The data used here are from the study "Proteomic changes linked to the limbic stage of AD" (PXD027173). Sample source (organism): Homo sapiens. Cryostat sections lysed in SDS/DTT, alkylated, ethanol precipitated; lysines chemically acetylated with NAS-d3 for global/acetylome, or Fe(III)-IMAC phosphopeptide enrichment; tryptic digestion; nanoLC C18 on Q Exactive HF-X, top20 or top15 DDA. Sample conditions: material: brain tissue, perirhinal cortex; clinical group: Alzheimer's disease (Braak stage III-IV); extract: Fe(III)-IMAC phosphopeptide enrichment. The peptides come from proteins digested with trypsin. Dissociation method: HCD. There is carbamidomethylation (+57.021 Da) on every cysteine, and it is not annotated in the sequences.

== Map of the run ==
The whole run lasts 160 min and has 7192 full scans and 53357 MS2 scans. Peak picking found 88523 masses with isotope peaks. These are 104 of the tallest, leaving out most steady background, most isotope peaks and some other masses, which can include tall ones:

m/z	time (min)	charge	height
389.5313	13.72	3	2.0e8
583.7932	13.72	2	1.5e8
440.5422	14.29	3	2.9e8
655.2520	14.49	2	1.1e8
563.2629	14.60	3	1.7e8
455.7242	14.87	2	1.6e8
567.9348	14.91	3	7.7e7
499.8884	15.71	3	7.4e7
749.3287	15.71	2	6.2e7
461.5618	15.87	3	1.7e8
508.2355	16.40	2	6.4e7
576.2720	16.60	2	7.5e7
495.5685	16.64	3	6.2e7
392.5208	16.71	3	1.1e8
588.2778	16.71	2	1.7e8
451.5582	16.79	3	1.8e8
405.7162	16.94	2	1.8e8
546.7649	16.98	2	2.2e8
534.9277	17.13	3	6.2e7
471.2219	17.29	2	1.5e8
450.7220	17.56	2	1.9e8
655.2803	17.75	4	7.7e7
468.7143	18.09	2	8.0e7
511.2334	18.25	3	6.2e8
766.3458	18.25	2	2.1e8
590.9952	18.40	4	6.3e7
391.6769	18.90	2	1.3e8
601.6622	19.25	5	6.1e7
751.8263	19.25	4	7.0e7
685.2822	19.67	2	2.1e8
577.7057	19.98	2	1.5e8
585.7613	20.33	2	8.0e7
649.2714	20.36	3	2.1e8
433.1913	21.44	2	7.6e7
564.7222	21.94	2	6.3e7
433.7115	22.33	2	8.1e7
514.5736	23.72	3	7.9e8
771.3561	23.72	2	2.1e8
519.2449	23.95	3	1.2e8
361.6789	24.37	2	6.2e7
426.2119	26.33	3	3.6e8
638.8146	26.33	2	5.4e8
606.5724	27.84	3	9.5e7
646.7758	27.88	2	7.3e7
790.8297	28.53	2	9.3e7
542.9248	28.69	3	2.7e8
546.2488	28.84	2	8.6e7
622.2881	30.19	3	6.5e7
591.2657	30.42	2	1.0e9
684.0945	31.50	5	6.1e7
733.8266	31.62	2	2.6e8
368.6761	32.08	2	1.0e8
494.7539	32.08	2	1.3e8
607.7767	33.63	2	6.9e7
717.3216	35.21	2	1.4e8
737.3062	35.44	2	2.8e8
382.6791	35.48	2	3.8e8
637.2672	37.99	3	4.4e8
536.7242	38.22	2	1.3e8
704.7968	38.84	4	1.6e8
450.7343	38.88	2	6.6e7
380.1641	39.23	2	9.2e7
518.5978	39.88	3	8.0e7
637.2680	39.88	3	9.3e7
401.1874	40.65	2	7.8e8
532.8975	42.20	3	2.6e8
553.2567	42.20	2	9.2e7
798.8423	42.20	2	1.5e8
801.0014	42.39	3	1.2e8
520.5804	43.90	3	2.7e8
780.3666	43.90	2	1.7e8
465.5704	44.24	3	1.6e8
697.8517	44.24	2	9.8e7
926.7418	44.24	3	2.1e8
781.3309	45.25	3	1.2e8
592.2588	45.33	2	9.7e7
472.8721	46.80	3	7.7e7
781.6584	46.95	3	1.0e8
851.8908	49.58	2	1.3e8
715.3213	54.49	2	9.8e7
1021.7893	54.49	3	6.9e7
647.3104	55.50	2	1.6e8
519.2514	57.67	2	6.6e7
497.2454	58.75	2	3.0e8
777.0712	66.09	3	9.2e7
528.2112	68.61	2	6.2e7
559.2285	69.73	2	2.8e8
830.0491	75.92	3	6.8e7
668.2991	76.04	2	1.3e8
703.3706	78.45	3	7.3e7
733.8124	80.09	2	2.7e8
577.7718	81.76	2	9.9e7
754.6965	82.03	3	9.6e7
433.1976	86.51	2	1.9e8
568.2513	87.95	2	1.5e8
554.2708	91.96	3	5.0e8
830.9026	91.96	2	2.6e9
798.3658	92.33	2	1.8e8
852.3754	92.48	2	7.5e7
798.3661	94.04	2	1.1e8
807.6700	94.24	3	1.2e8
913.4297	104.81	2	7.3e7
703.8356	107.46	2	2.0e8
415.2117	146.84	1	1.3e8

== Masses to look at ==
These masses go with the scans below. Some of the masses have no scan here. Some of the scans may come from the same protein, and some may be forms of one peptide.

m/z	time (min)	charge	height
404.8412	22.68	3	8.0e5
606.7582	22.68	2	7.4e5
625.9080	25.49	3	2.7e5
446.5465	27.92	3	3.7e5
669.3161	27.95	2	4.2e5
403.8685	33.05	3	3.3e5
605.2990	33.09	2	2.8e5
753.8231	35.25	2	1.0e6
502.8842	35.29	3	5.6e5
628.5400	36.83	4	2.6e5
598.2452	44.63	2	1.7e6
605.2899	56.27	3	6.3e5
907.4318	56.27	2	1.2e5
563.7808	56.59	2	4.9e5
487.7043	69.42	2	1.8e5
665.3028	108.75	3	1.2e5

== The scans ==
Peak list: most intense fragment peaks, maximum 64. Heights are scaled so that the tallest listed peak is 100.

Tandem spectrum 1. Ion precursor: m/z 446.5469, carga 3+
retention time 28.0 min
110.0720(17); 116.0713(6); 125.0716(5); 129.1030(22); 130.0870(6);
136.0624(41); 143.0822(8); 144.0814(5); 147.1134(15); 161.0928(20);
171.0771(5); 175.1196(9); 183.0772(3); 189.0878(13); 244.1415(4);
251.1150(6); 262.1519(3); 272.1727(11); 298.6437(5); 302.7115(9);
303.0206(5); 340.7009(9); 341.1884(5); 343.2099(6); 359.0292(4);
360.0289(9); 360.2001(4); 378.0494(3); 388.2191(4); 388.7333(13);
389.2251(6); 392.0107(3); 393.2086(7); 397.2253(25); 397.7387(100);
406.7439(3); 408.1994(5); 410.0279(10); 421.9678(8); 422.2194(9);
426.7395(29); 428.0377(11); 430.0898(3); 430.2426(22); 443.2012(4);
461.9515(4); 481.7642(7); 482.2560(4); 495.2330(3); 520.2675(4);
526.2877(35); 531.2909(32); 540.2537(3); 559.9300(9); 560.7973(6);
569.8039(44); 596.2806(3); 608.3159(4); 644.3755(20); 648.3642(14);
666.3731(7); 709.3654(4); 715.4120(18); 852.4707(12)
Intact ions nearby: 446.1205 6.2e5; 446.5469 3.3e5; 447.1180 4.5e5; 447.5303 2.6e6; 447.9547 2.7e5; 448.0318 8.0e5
Candidates:
1) TSAQHALTS[Phospho]VSR (50%)
2) TSAQHALTSVS[Phospho]R (45%)
Source protein: C-X-C chemokine receptor type 4 (CXCR4, P61073)
Peak identities, assuming the first:
- 175.1196: y1
- 262.1519: y2
- 189.0878: b2
- 596.2806: b6
- 298.6437: b6 2+
- 709.3654: b7
- 244.1415: y2-H2O
- 343.2099: y3-H2O
- 430.2426: y4-H3PO4
- 531.2909: y5-H3PO4
- 644.3755: y6-H3PO4
- 715.4120: y7-H3PO4
- 852.4707: y8-H3PO4
- 426.7395: y8-H3PO4 2+
- 526.2877: y10-H3PO4 2+
- 569.8039: y11-H3PO4 2+
- 171.0771: b2-H2O
- 161.0928: a2
- 408.1994: internal-AQHA
- 110.0720: H immonium

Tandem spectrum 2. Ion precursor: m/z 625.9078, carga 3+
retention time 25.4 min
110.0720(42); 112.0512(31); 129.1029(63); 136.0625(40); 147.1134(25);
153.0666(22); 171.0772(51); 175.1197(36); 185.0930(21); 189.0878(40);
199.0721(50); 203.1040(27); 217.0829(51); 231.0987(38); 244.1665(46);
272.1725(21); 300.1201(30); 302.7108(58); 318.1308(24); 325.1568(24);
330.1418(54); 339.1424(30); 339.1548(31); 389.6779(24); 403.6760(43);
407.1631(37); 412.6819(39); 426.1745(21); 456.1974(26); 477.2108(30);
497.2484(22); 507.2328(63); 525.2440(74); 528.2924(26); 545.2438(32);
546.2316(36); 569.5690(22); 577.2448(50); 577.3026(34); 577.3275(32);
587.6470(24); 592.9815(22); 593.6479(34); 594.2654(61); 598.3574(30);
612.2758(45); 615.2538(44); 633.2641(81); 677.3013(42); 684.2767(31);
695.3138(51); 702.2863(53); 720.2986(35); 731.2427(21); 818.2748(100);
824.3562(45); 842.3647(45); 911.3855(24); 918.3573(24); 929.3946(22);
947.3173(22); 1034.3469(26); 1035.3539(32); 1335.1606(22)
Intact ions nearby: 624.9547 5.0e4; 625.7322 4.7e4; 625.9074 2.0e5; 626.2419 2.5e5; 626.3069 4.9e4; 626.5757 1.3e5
Candidates:
1) GGHSSVSTESESSS[Phospho]FHSS (85%)
2) GGHSSVSTESESS[Phospho]SFHSS (10%)
Source protein: C-X-C chemokine receptor type 4 (CXCR4, P61073)
Peak identities, assuming the first:
- 330.1418: y3
- 477.2108: y4
- 731.2427: y6
- 818.2748: y7
- 947.3173: y8
- 1034.3469: y9
- 339.1424: b4
- 426.1745: b5
- 525.2440: b6
- 612.2758: b7
- 842.3647: b9
- 929.3946: b10
- 546.2316: y5-H3PO4
- 633.2641: y6-H3PO4
- 720.2986: y7-H3PO4
- 507.2328: b6-H2O
- 594.2654: b7-H2O
- 695.3138: b8-H2O
- 824.3562: b9-H2O
- 412.6819: b9-H2O 2+
- 911.3855: b10-H2O
- 456.1974: b10-H2O 2+
- 497.2484: a6
- 171.0772: internal-ST-H2O
- 189.0878: internal-ST
- 199.0721: internal-ES-H2O
- 203.1040: internal-TE-CO
- 217.0829: internal-ES
- 231.0987: internal-TE
- 300.1201: internal-STE-H2O
- 318.1308: internal-STE
- 110.0720: H immonium
- 1035.3539: y9 13C

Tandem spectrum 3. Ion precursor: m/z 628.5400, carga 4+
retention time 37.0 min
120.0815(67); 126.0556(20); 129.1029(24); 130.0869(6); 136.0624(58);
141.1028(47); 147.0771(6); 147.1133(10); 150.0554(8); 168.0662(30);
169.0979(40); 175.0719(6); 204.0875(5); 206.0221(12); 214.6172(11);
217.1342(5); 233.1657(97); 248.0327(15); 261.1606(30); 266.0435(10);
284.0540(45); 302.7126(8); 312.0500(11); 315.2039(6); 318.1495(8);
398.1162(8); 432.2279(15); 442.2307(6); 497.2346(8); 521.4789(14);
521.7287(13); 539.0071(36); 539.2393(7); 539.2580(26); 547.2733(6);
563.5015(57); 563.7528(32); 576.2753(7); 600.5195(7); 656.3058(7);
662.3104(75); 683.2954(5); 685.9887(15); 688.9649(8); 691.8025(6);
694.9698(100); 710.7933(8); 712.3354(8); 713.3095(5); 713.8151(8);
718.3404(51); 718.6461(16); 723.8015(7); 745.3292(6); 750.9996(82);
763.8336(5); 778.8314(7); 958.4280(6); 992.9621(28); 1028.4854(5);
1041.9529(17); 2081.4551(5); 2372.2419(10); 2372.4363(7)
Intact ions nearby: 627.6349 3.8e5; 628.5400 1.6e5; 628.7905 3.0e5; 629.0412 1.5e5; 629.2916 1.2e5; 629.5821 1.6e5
Candidates:
1) LFPAPSEKS[Phospho]HEETDSTKEEAAK (35%)
2) LFPAPSEKSHEET[Phospho]DSTKEEAAK (30%)
3) LFPAPS[Phospho]EKSHEETDSTKEEAAK (20%)
4) none of these (15%)
Source protein: Secretogranin-3 (SCG3, Q8WXD2)
Peak identities, assuming the first:
- 147.1133: y1
- 547.2733: y5
- 432.2279: y8 2+
- 1041.9529: y18 2+
- 694.9698: y18 3+
- 718.6461: y19 3+
- 539.2393: y19 4+
- 750.9996: y20 3+
- 563.5015: y20 4+
- 261.1606: b2
- 129.1029: y1-H2O
- 130.0869: y1-NH3
- 992.9621: y18-H3PO4 2+
- 1028.4854: y19-H3PO4 2+
- 233.1657: a2
- 442.2307: internal-PSEK
- 120.0815: F immonium
- 563.7528: y20 4+ 13C

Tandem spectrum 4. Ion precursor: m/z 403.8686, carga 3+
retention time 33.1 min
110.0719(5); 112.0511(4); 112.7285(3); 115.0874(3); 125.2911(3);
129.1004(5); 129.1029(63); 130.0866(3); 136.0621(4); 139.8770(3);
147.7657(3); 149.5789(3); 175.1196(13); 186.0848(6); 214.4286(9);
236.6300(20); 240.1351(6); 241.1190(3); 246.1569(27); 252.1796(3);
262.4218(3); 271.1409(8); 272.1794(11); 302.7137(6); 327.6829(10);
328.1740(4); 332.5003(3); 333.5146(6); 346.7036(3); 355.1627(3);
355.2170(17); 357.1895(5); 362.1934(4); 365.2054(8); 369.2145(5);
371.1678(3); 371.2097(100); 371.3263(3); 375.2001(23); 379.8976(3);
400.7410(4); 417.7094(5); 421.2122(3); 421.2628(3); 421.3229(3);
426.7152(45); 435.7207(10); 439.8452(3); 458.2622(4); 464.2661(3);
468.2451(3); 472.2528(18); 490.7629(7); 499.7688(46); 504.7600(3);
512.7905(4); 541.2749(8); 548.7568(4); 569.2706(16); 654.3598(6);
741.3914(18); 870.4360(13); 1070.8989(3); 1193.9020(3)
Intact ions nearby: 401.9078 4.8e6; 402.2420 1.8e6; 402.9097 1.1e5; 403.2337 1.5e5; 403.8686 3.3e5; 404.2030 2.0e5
Candidates:
1) LKESIS[Phospho]PEAR (99%)
Source protein: Protein FAM217B (FAM217B, Q9NTX9)
Peak identities:
- 175.1196: y1
- 246.1569: y2
- 375.2001: y3
- 472.2528: y4
- 236.6300: y4 2+
- 548.7568: y9 2+
- 458.2622: b4
- 357.1895: y3-H2O
- 541.2749: y5-H3PO4
- 271.1409: y5-H3PO4 2+
- 654.3598: y6-H3PO4
- 327.6829: y6-H3PO4 2+
- 741.3914: y7-H3PO4
- 870.4360: y8-H3PO4
- 435.7207: y8-H3PO4 2+
- 499.7688: y9-H3PO4 2+
- 369.2145: b7-H3PO4 2+
- 371.2097: p-H3PO4 3+

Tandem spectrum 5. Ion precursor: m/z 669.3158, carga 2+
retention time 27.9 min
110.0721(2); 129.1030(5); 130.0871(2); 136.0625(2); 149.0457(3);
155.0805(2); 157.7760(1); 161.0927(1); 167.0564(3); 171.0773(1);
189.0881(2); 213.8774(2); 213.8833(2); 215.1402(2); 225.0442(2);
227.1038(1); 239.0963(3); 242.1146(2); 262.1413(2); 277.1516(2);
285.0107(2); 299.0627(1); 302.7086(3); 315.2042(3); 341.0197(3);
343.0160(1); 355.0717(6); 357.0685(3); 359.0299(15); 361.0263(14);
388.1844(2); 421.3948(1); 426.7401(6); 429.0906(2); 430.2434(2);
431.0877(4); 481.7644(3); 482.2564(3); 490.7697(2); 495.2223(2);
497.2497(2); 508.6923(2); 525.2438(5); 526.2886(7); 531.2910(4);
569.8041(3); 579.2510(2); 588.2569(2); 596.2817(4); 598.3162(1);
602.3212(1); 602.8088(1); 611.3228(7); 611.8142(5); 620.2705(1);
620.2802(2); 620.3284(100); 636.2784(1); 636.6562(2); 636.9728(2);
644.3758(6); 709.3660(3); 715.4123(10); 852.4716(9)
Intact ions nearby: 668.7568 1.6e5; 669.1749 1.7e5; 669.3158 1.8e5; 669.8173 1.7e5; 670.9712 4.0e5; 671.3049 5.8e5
Candidates:
1) TSAQHALTS[Phospho]VSR (55%)
2) TSAQHALTSVS[Phospho]R (40%)
Source protein: C-X-C chemokine receptor type 4 (CXCR4, P61073)
Peak identities, assuming the first:
- 189.0881: b2
- 388.1844: b4
- 525.2438: b5
- 596.2817: b6
- 709.3660: b7
- 430.2434: y4-H3PO4
- 531.2910: y5-H3PO4
- 644.3758: y6-H3PO4
- 715.4123: y7-H3PO4
- 852.4716: y8-H3PO4
- 426.7401: y8-H3PO4 2+
- 490.7697: y9-H3PO4 2+
- 526.2886: y10-H3PO4 2+
- 569.8041: y11-H3PO4 2+
- 171.0773: b2-H2O
- 242.1146: b3-H2O
- 579.2510: b6-NH3
- 161.0927: a2
- 497.2497: a5
- 620.3284: p-H3PO4 2+
- 215.1402: internal-LT
- 110.0721: H immonium

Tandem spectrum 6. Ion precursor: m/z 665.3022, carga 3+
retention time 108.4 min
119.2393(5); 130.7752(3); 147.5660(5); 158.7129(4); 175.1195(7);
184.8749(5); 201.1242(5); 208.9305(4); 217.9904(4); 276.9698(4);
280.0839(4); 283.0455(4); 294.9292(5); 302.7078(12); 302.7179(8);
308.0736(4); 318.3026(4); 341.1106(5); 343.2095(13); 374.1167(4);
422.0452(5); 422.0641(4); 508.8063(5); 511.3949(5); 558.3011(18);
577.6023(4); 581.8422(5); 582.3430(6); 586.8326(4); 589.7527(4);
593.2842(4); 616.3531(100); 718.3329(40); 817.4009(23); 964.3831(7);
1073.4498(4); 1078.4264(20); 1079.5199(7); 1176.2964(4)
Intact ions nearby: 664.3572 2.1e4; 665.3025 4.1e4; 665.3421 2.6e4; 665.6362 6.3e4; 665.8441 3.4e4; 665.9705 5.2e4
Candidates:
1) VPS[Phospho]WGLEDNVVCSQPAR (90%)
Source protein: Tax1-binding protein 1 (TAX1BP1, Q86VP1)
Peak identities:
- 175.1195: y1
- 343.2095: y3
- 558.3011: y5
- 718.3329: y6
- 817.4009: y7
- 964.3831: b8
- 1078.4264: b9
- 1079.5199: b10-H3PO4

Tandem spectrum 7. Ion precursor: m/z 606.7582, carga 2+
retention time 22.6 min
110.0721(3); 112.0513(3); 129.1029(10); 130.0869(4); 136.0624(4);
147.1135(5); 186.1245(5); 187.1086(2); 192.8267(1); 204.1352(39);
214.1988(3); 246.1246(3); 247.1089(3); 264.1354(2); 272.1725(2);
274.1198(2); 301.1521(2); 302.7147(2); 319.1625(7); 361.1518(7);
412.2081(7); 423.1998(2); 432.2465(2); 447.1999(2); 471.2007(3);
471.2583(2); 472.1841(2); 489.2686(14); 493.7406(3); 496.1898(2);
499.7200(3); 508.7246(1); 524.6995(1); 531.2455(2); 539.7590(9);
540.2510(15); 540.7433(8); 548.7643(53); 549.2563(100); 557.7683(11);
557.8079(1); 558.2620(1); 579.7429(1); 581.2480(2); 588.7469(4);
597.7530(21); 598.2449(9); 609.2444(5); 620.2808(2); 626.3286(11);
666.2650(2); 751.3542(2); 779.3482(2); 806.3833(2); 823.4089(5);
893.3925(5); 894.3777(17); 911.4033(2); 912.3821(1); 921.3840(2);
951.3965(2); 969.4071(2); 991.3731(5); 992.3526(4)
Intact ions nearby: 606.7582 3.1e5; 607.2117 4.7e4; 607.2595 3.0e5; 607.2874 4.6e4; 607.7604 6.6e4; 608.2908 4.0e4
Candidates:
1) QYS[Phospho]QHGLDGK (99%)
Source protein: Exocyst complex component 7 (EXOC7, Q9UPT5)
Peak identities:
- 147.1135: y1
- 204.1352: y2
- 319.1625: y3
- 432.2465: y4
- 489.2686: y5
- 626.3286: y6
- 921.3840: y8
- 129.1029: y1-H2O
- 130.0869: y1-NH3
- 186.1245: y2-H2O
- 187.1086: y2-NH3
- 301.1521: y3-H2O
- 471.2583: y5-H2O
- 823.4089: y8-H3PO4
- 412.2081: y8-H3PO4 2+
- 493.7406: y9-H3PO4 2+
- 274.1198: b2-H2O
- 361.1518: b3-H3PO4
- 911.4033: b8-H3PO4
- 991.3731: b8-H2O
- 992.3526: b8-NH3
- 496.1898: b8-H2O 2+
- 524.6995: b9-H2O 2+
- 264.1354: a2
- 557.7683: p-H3PO4 2+
- 597.7530: p-H2O 2+
- 598.2449: p-NH3 2+
- 423.1998: internal-HGLD
- 110.0721: H immonium

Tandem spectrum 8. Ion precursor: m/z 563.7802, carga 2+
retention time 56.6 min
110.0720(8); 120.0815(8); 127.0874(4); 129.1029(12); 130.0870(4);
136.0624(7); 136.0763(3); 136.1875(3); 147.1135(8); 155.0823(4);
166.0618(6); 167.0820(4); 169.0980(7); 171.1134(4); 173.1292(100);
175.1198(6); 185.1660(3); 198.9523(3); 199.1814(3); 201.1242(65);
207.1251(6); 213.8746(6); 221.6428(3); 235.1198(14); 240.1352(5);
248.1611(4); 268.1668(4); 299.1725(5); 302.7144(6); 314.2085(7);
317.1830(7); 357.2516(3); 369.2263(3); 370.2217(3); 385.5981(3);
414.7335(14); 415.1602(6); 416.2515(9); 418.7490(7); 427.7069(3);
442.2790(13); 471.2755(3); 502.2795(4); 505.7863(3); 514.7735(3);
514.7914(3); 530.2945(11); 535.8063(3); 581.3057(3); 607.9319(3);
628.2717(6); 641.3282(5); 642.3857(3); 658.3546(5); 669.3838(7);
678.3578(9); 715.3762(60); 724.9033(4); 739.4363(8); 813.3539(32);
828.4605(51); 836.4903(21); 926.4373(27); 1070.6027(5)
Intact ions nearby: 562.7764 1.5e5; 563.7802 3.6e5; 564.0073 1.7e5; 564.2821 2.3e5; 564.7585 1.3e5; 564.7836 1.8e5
Candidates:
1) SLLGQNVS[Phospho]TK (95%)
Source protein: Trafficking protein particle complex subunit 9 (TRAPPC9, Q96Q05)
Peak identities:
- 147.1135: y1
- 248.1611: y2
- 415.1602: y3
- 628.2717: y5
- 813.3539: y7
- 926.4373: y8
- 201.1242: b2
- 314.2085: b3
- 129.1029: y1-H2O
- 130.0870: y1-NH3
- 317.1830: y3-H3PO4
- 416.2515: y4-H3PO4
- 530.2945: y5-H3PO4
- 658.3546: y6-H3PO4
- 715.3762: y7-H3PO4
- 828.4605: y8-H3PO4
- 414.7335: y8-H3PO4 2+
- 471.2755: y9-H3PO4 2+
- 173.1292: a2
- 514.7914: p-H3PO4 2+
- 171.1134: internal-LG
- 299.1725: internal-LGQ

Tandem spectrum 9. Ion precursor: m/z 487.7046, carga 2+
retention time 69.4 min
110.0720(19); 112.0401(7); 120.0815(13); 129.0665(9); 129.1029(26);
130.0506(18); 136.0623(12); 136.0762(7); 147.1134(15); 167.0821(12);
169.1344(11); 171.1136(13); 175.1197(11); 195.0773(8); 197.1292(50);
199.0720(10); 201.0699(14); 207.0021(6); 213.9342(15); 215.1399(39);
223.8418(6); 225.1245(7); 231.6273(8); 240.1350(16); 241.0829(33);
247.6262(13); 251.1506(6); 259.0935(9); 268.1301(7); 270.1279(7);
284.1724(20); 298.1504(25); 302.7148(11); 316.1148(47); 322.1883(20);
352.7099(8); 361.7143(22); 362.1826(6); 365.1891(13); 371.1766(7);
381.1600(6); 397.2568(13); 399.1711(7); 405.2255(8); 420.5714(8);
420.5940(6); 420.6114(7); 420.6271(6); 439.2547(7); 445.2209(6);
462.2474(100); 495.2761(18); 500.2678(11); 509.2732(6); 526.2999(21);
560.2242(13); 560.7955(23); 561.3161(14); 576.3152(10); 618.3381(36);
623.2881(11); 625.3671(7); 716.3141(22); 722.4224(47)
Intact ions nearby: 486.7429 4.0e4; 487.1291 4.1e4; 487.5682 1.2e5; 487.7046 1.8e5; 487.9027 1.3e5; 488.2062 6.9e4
Candidates:
1) [Acetyl]-SEGVGT[Phospho]FR (99%)
Source protein: Retinaldehyde-binding protein 1 (RLBP1, P12271)
Peak identities:
- 175.1197: y1
- 322.1883: y2
- 560.2242: y4
- 716.3141: y6
- 130.0506: b1
- 259.0935: b2
- 316.1148: b3
- 405.2255: y3-H3PO4
- 462.2474: y4-H3PO4
- 231.6273: y4-H3PO4 2+
- 561.3161: y5-H3PO4
- 618.3381: y6-H3PO4
- 241.0829: b2-H2O
- 120.0815: F immonium

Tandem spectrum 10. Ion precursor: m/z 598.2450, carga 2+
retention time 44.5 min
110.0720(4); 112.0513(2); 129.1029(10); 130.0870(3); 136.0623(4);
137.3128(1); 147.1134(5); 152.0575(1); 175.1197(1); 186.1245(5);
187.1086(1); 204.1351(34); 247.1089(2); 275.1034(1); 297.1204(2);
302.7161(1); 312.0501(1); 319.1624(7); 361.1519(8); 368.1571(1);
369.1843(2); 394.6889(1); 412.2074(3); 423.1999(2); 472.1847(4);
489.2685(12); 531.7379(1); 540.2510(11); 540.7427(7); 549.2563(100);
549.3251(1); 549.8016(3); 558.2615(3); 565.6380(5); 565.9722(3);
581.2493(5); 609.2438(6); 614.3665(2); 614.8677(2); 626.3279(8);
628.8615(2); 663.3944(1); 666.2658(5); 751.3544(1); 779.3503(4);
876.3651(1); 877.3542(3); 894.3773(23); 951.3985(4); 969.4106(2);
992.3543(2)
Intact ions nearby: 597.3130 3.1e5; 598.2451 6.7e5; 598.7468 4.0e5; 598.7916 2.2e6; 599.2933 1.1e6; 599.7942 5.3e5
Relative to scan 7, the neutral mass is about 17.03 Da lighter. The peaks in common include that scan's y1, y2, y3, y5 and y6.
Candidates:
1) [Gln->pyro-Glu]-QYS[Phospho]QHGLDGK (99%)
Source protein: Exocyst complex component 7 (EXOC7, Q9UPT5)
Peak identities:
- 147.1134: y1
- 204.1351: y2
- 319.1624: y3
- 489.2685: y5
- 626.3279: y6
- 275.1034: b2
- 992.3543: b8
- 129.1029: y1-H2O
- 130.0870: y1-NH3
- 186.1245: y2-H2O
- 187.1086: y2-NH3
- 369.1843: y7-NH3 2+
- 412.2074: y8-H3PO4 2+
- 472.1847: b4-H3PO4
- 609.2438: b5-H3PO4
- 666.2658: b6-H3PO4
- 779.3503: b7-H3PO4
- 894.3773: b8-H3PO4
- 951.3985: b9-H3PO4
- 247.1089: a2
- 549.2563: p-H3PO4 2+
- 423.1999: internal-HGLD
- 110.0720: H immonium

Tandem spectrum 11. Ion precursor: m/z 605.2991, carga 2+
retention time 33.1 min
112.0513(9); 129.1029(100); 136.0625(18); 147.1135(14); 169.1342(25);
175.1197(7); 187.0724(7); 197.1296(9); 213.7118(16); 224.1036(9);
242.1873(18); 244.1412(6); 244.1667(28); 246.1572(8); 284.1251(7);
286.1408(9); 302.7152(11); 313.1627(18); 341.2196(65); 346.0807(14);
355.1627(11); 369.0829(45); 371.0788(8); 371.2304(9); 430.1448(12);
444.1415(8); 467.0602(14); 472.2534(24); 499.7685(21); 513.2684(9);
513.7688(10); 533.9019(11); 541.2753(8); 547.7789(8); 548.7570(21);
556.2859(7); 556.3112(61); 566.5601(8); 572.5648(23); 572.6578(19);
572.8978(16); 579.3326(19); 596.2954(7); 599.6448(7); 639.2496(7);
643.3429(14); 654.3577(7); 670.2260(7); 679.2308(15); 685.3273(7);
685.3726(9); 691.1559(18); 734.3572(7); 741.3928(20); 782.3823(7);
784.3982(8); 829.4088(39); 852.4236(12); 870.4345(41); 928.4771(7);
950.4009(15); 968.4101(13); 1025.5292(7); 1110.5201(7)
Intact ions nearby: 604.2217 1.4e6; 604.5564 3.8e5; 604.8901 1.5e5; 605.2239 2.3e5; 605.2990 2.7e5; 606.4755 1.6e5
The same neutral mass as scan 4, in a different charge state and at about the same time. Shared peaks include scan 4's y1, y2, y4 and y9 2+.
Candidates:
1) LKESIS[Phospho]PEAR (99%)
Source protein: Protein FAM217B (FAM217B, Q9NTX9)
Peak identities:
- 175.1197: y1
- 246.1572: y2
- 472.2534: y4
- 639.2496: y5
- 968.4101: y8
- 548.7570: y9 2+
- 242.1873: b2
- 371.2304: b3
- 541.2753: y5-H3PO4
- 654.3577: y6-H3PO4
- 741.3928: y7-H3PO4
- 870.4345: y8-H3PO4
- 950.4009: y8-H2O
- 499.7685: y9-H3PO4 2+
- 556.3112: p-H3PO4 2+
- 596.2954: p-H2O 2+

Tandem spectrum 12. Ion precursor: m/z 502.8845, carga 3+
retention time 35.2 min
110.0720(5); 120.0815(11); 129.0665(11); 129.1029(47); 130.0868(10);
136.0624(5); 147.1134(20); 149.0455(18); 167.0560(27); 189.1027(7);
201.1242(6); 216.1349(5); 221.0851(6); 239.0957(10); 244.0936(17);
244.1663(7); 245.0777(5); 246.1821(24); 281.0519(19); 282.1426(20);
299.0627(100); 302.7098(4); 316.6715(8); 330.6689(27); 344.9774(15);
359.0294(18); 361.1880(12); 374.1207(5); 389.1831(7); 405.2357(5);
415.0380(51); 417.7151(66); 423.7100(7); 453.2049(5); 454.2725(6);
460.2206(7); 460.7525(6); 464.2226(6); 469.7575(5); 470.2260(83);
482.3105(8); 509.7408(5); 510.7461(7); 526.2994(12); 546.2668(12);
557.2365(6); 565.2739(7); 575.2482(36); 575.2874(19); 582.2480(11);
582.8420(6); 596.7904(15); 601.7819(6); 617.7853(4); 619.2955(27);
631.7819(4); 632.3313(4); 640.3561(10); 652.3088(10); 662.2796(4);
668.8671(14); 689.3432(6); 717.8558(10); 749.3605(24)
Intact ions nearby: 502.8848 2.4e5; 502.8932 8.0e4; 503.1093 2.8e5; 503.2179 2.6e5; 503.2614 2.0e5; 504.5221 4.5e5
Candidates:
1) S[Phospho]FTAADSKDEEVK (98%)
Source protein: Solute carrier family 66 member 2 (SLC66A2, Q8N2U9)
Peak identities:
- 147.1134: y1
- 246.1821: y2
- 619.2955: y5
- 417.7151: y7 2+
- 510.7461: y9 2+
- 546.2668: y10 2+
- 596.7904: y11 2+
- 129.1029: y1-H2O
- 130.0868: y1-NH3
- 389.1831: b4-H3PO4
- 460.2206: b5-H3PO4
- 575.2482: b6-H3PO4
- 662.2796: b7-H3PO4
- 453.2049: b9-H3PO4 2+
- 582.2480: b11-H3PO4 2+
- 631.7819: b12-H3PO4 2+
- 470.2260: p-H3PO4 3+
- 374.1207: internal-DEE
- 120.0815: F immonium

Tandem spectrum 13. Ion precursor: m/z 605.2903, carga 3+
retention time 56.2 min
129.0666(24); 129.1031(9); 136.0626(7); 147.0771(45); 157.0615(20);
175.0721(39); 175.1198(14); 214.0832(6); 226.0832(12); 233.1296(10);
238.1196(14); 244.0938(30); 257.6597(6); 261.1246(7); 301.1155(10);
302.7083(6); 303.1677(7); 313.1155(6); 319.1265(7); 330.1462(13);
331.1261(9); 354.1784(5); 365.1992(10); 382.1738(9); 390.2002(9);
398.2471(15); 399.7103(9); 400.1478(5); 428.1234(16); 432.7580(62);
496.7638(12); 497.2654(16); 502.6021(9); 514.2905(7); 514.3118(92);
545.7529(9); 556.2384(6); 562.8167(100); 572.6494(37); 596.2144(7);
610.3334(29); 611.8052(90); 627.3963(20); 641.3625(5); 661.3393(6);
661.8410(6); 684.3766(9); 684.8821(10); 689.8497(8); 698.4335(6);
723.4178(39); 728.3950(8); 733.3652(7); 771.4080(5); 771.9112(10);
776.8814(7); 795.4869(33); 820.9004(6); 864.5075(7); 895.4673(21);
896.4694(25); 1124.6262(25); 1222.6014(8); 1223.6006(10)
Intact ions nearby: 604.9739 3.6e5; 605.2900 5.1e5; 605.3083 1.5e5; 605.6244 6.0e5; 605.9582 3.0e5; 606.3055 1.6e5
Candidates:
1) SSSSSGVPYS[Phospho]PAIPNKR (99%)
Source protein: Exocyst complex component 7 (EXOC7, Q9UPT5)
Peak identities:
- 175.1198: y1
- 514.3118: y4
- 257.6597: y4 2+
- 627.3963: y5
- 698.4335: y6
- 795.4869: y7
- 398.2471: y7 2+
- 1222.6014: y10
- 611.8052: y10 2+
- 661.3393: y11 2+
- 689.8497: y12 2+
- 733.3652: y13 2+
- 776.8814: y14 2+
- 175.0721: b2
- 864.5075: y8-H3PO4
- 432.7580: y8-H3PO4 2+
- 514.2905: y9-H3PO4 2+
- 1124.6262: y10-H3PO4
- 562.8167: y10-H3PO4 2+
- 684.3766: y13-H3PO4 2+
- 771.4080: y15-H3PO4 2+
- 157.0615: b2-H2O
- 244.0938: b3-H2O
- 331.1261: b4-H2O
- 147.0771: a2
- 233.1296: internal-PY-CO
- 261.1246: internal-PY
- 319.1265: internal-SSSG
- 428.1234: internal-PYS[Phospho]
- 596.2144: internal-PYS[Phospho]PA
- 661.8410: y11 2+ 13C
- 684.8821: y13-H3PO4 2+ 13C
- 1223.6006: y10 13C

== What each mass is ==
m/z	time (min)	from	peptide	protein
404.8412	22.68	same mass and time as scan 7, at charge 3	QYS[Phospho]QHGLDGK	EXOC7
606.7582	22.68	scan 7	QYS[Phospho]QHGLDGK	EXOC7
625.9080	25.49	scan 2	GGHSSVSTESESSS[Phospho]FHSS (site uncertain)	CXCR4
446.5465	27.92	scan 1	TSAQHALTS[Phospho]VSR (site uncertain)	CXCR4
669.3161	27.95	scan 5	TSAQHALTS[Phospho]VSR (site uncertain)	CXCR4
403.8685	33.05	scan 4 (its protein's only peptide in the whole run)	LKESIS[Phospho]PEAR	FAM217B (rests on one peptide)
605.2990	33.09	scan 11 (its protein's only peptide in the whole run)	LKESIS[Phospho]PEAR	FAM217B (rests on one peptide)
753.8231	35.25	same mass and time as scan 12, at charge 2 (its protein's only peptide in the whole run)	S[Phospho]FTAADSKDEEVK	SLC66A2 (rests on one peptide)
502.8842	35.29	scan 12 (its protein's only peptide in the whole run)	S[Phospho]FTAADSKDEEVK	SLC66A2 (rests on one peptide)
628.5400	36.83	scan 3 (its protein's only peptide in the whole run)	LFPAPSEKS[Phospho]HEETDSTKEEAAK (site uncertain)	SCG3 (rests on one peptide)
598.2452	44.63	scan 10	[Gln->pyro-Glu]-QYS[Phospho]QHGLDGK	EXOC7
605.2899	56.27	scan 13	SSSSSGVPYS[Phospho]PAIPNKR	EXOC7
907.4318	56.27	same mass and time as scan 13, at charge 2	SSSSSGVPYS[Phospho]PAIPNKR	EXOC7
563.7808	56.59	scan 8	SLLGQNVS[Phospho]TK	TRAPPC9
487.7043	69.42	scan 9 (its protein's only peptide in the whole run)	[Acetyl]-SEGVGT[Phospho]FR	RLBP1 (rests on one peptide)
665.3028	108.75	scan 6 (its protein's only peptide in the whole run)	VPS[Phospho]WGLEDNVVCSQPAR	TAX1BP1 (rests on one peptide)

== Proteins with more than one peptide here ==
- Scans 1, 2 and 5: 2 peptides of C-X-C chemokine receptor type 4 (CXCR4, P61073). These scans cover residues 311-322 and 335-352 of its 352 residues.
- Scans 7, 10 and 13: 2 peptides of Exocyst complex component 7 (EXOC7, Q9UPT5). These scans cover residues 241-257 and 281-290 of its 735 residues.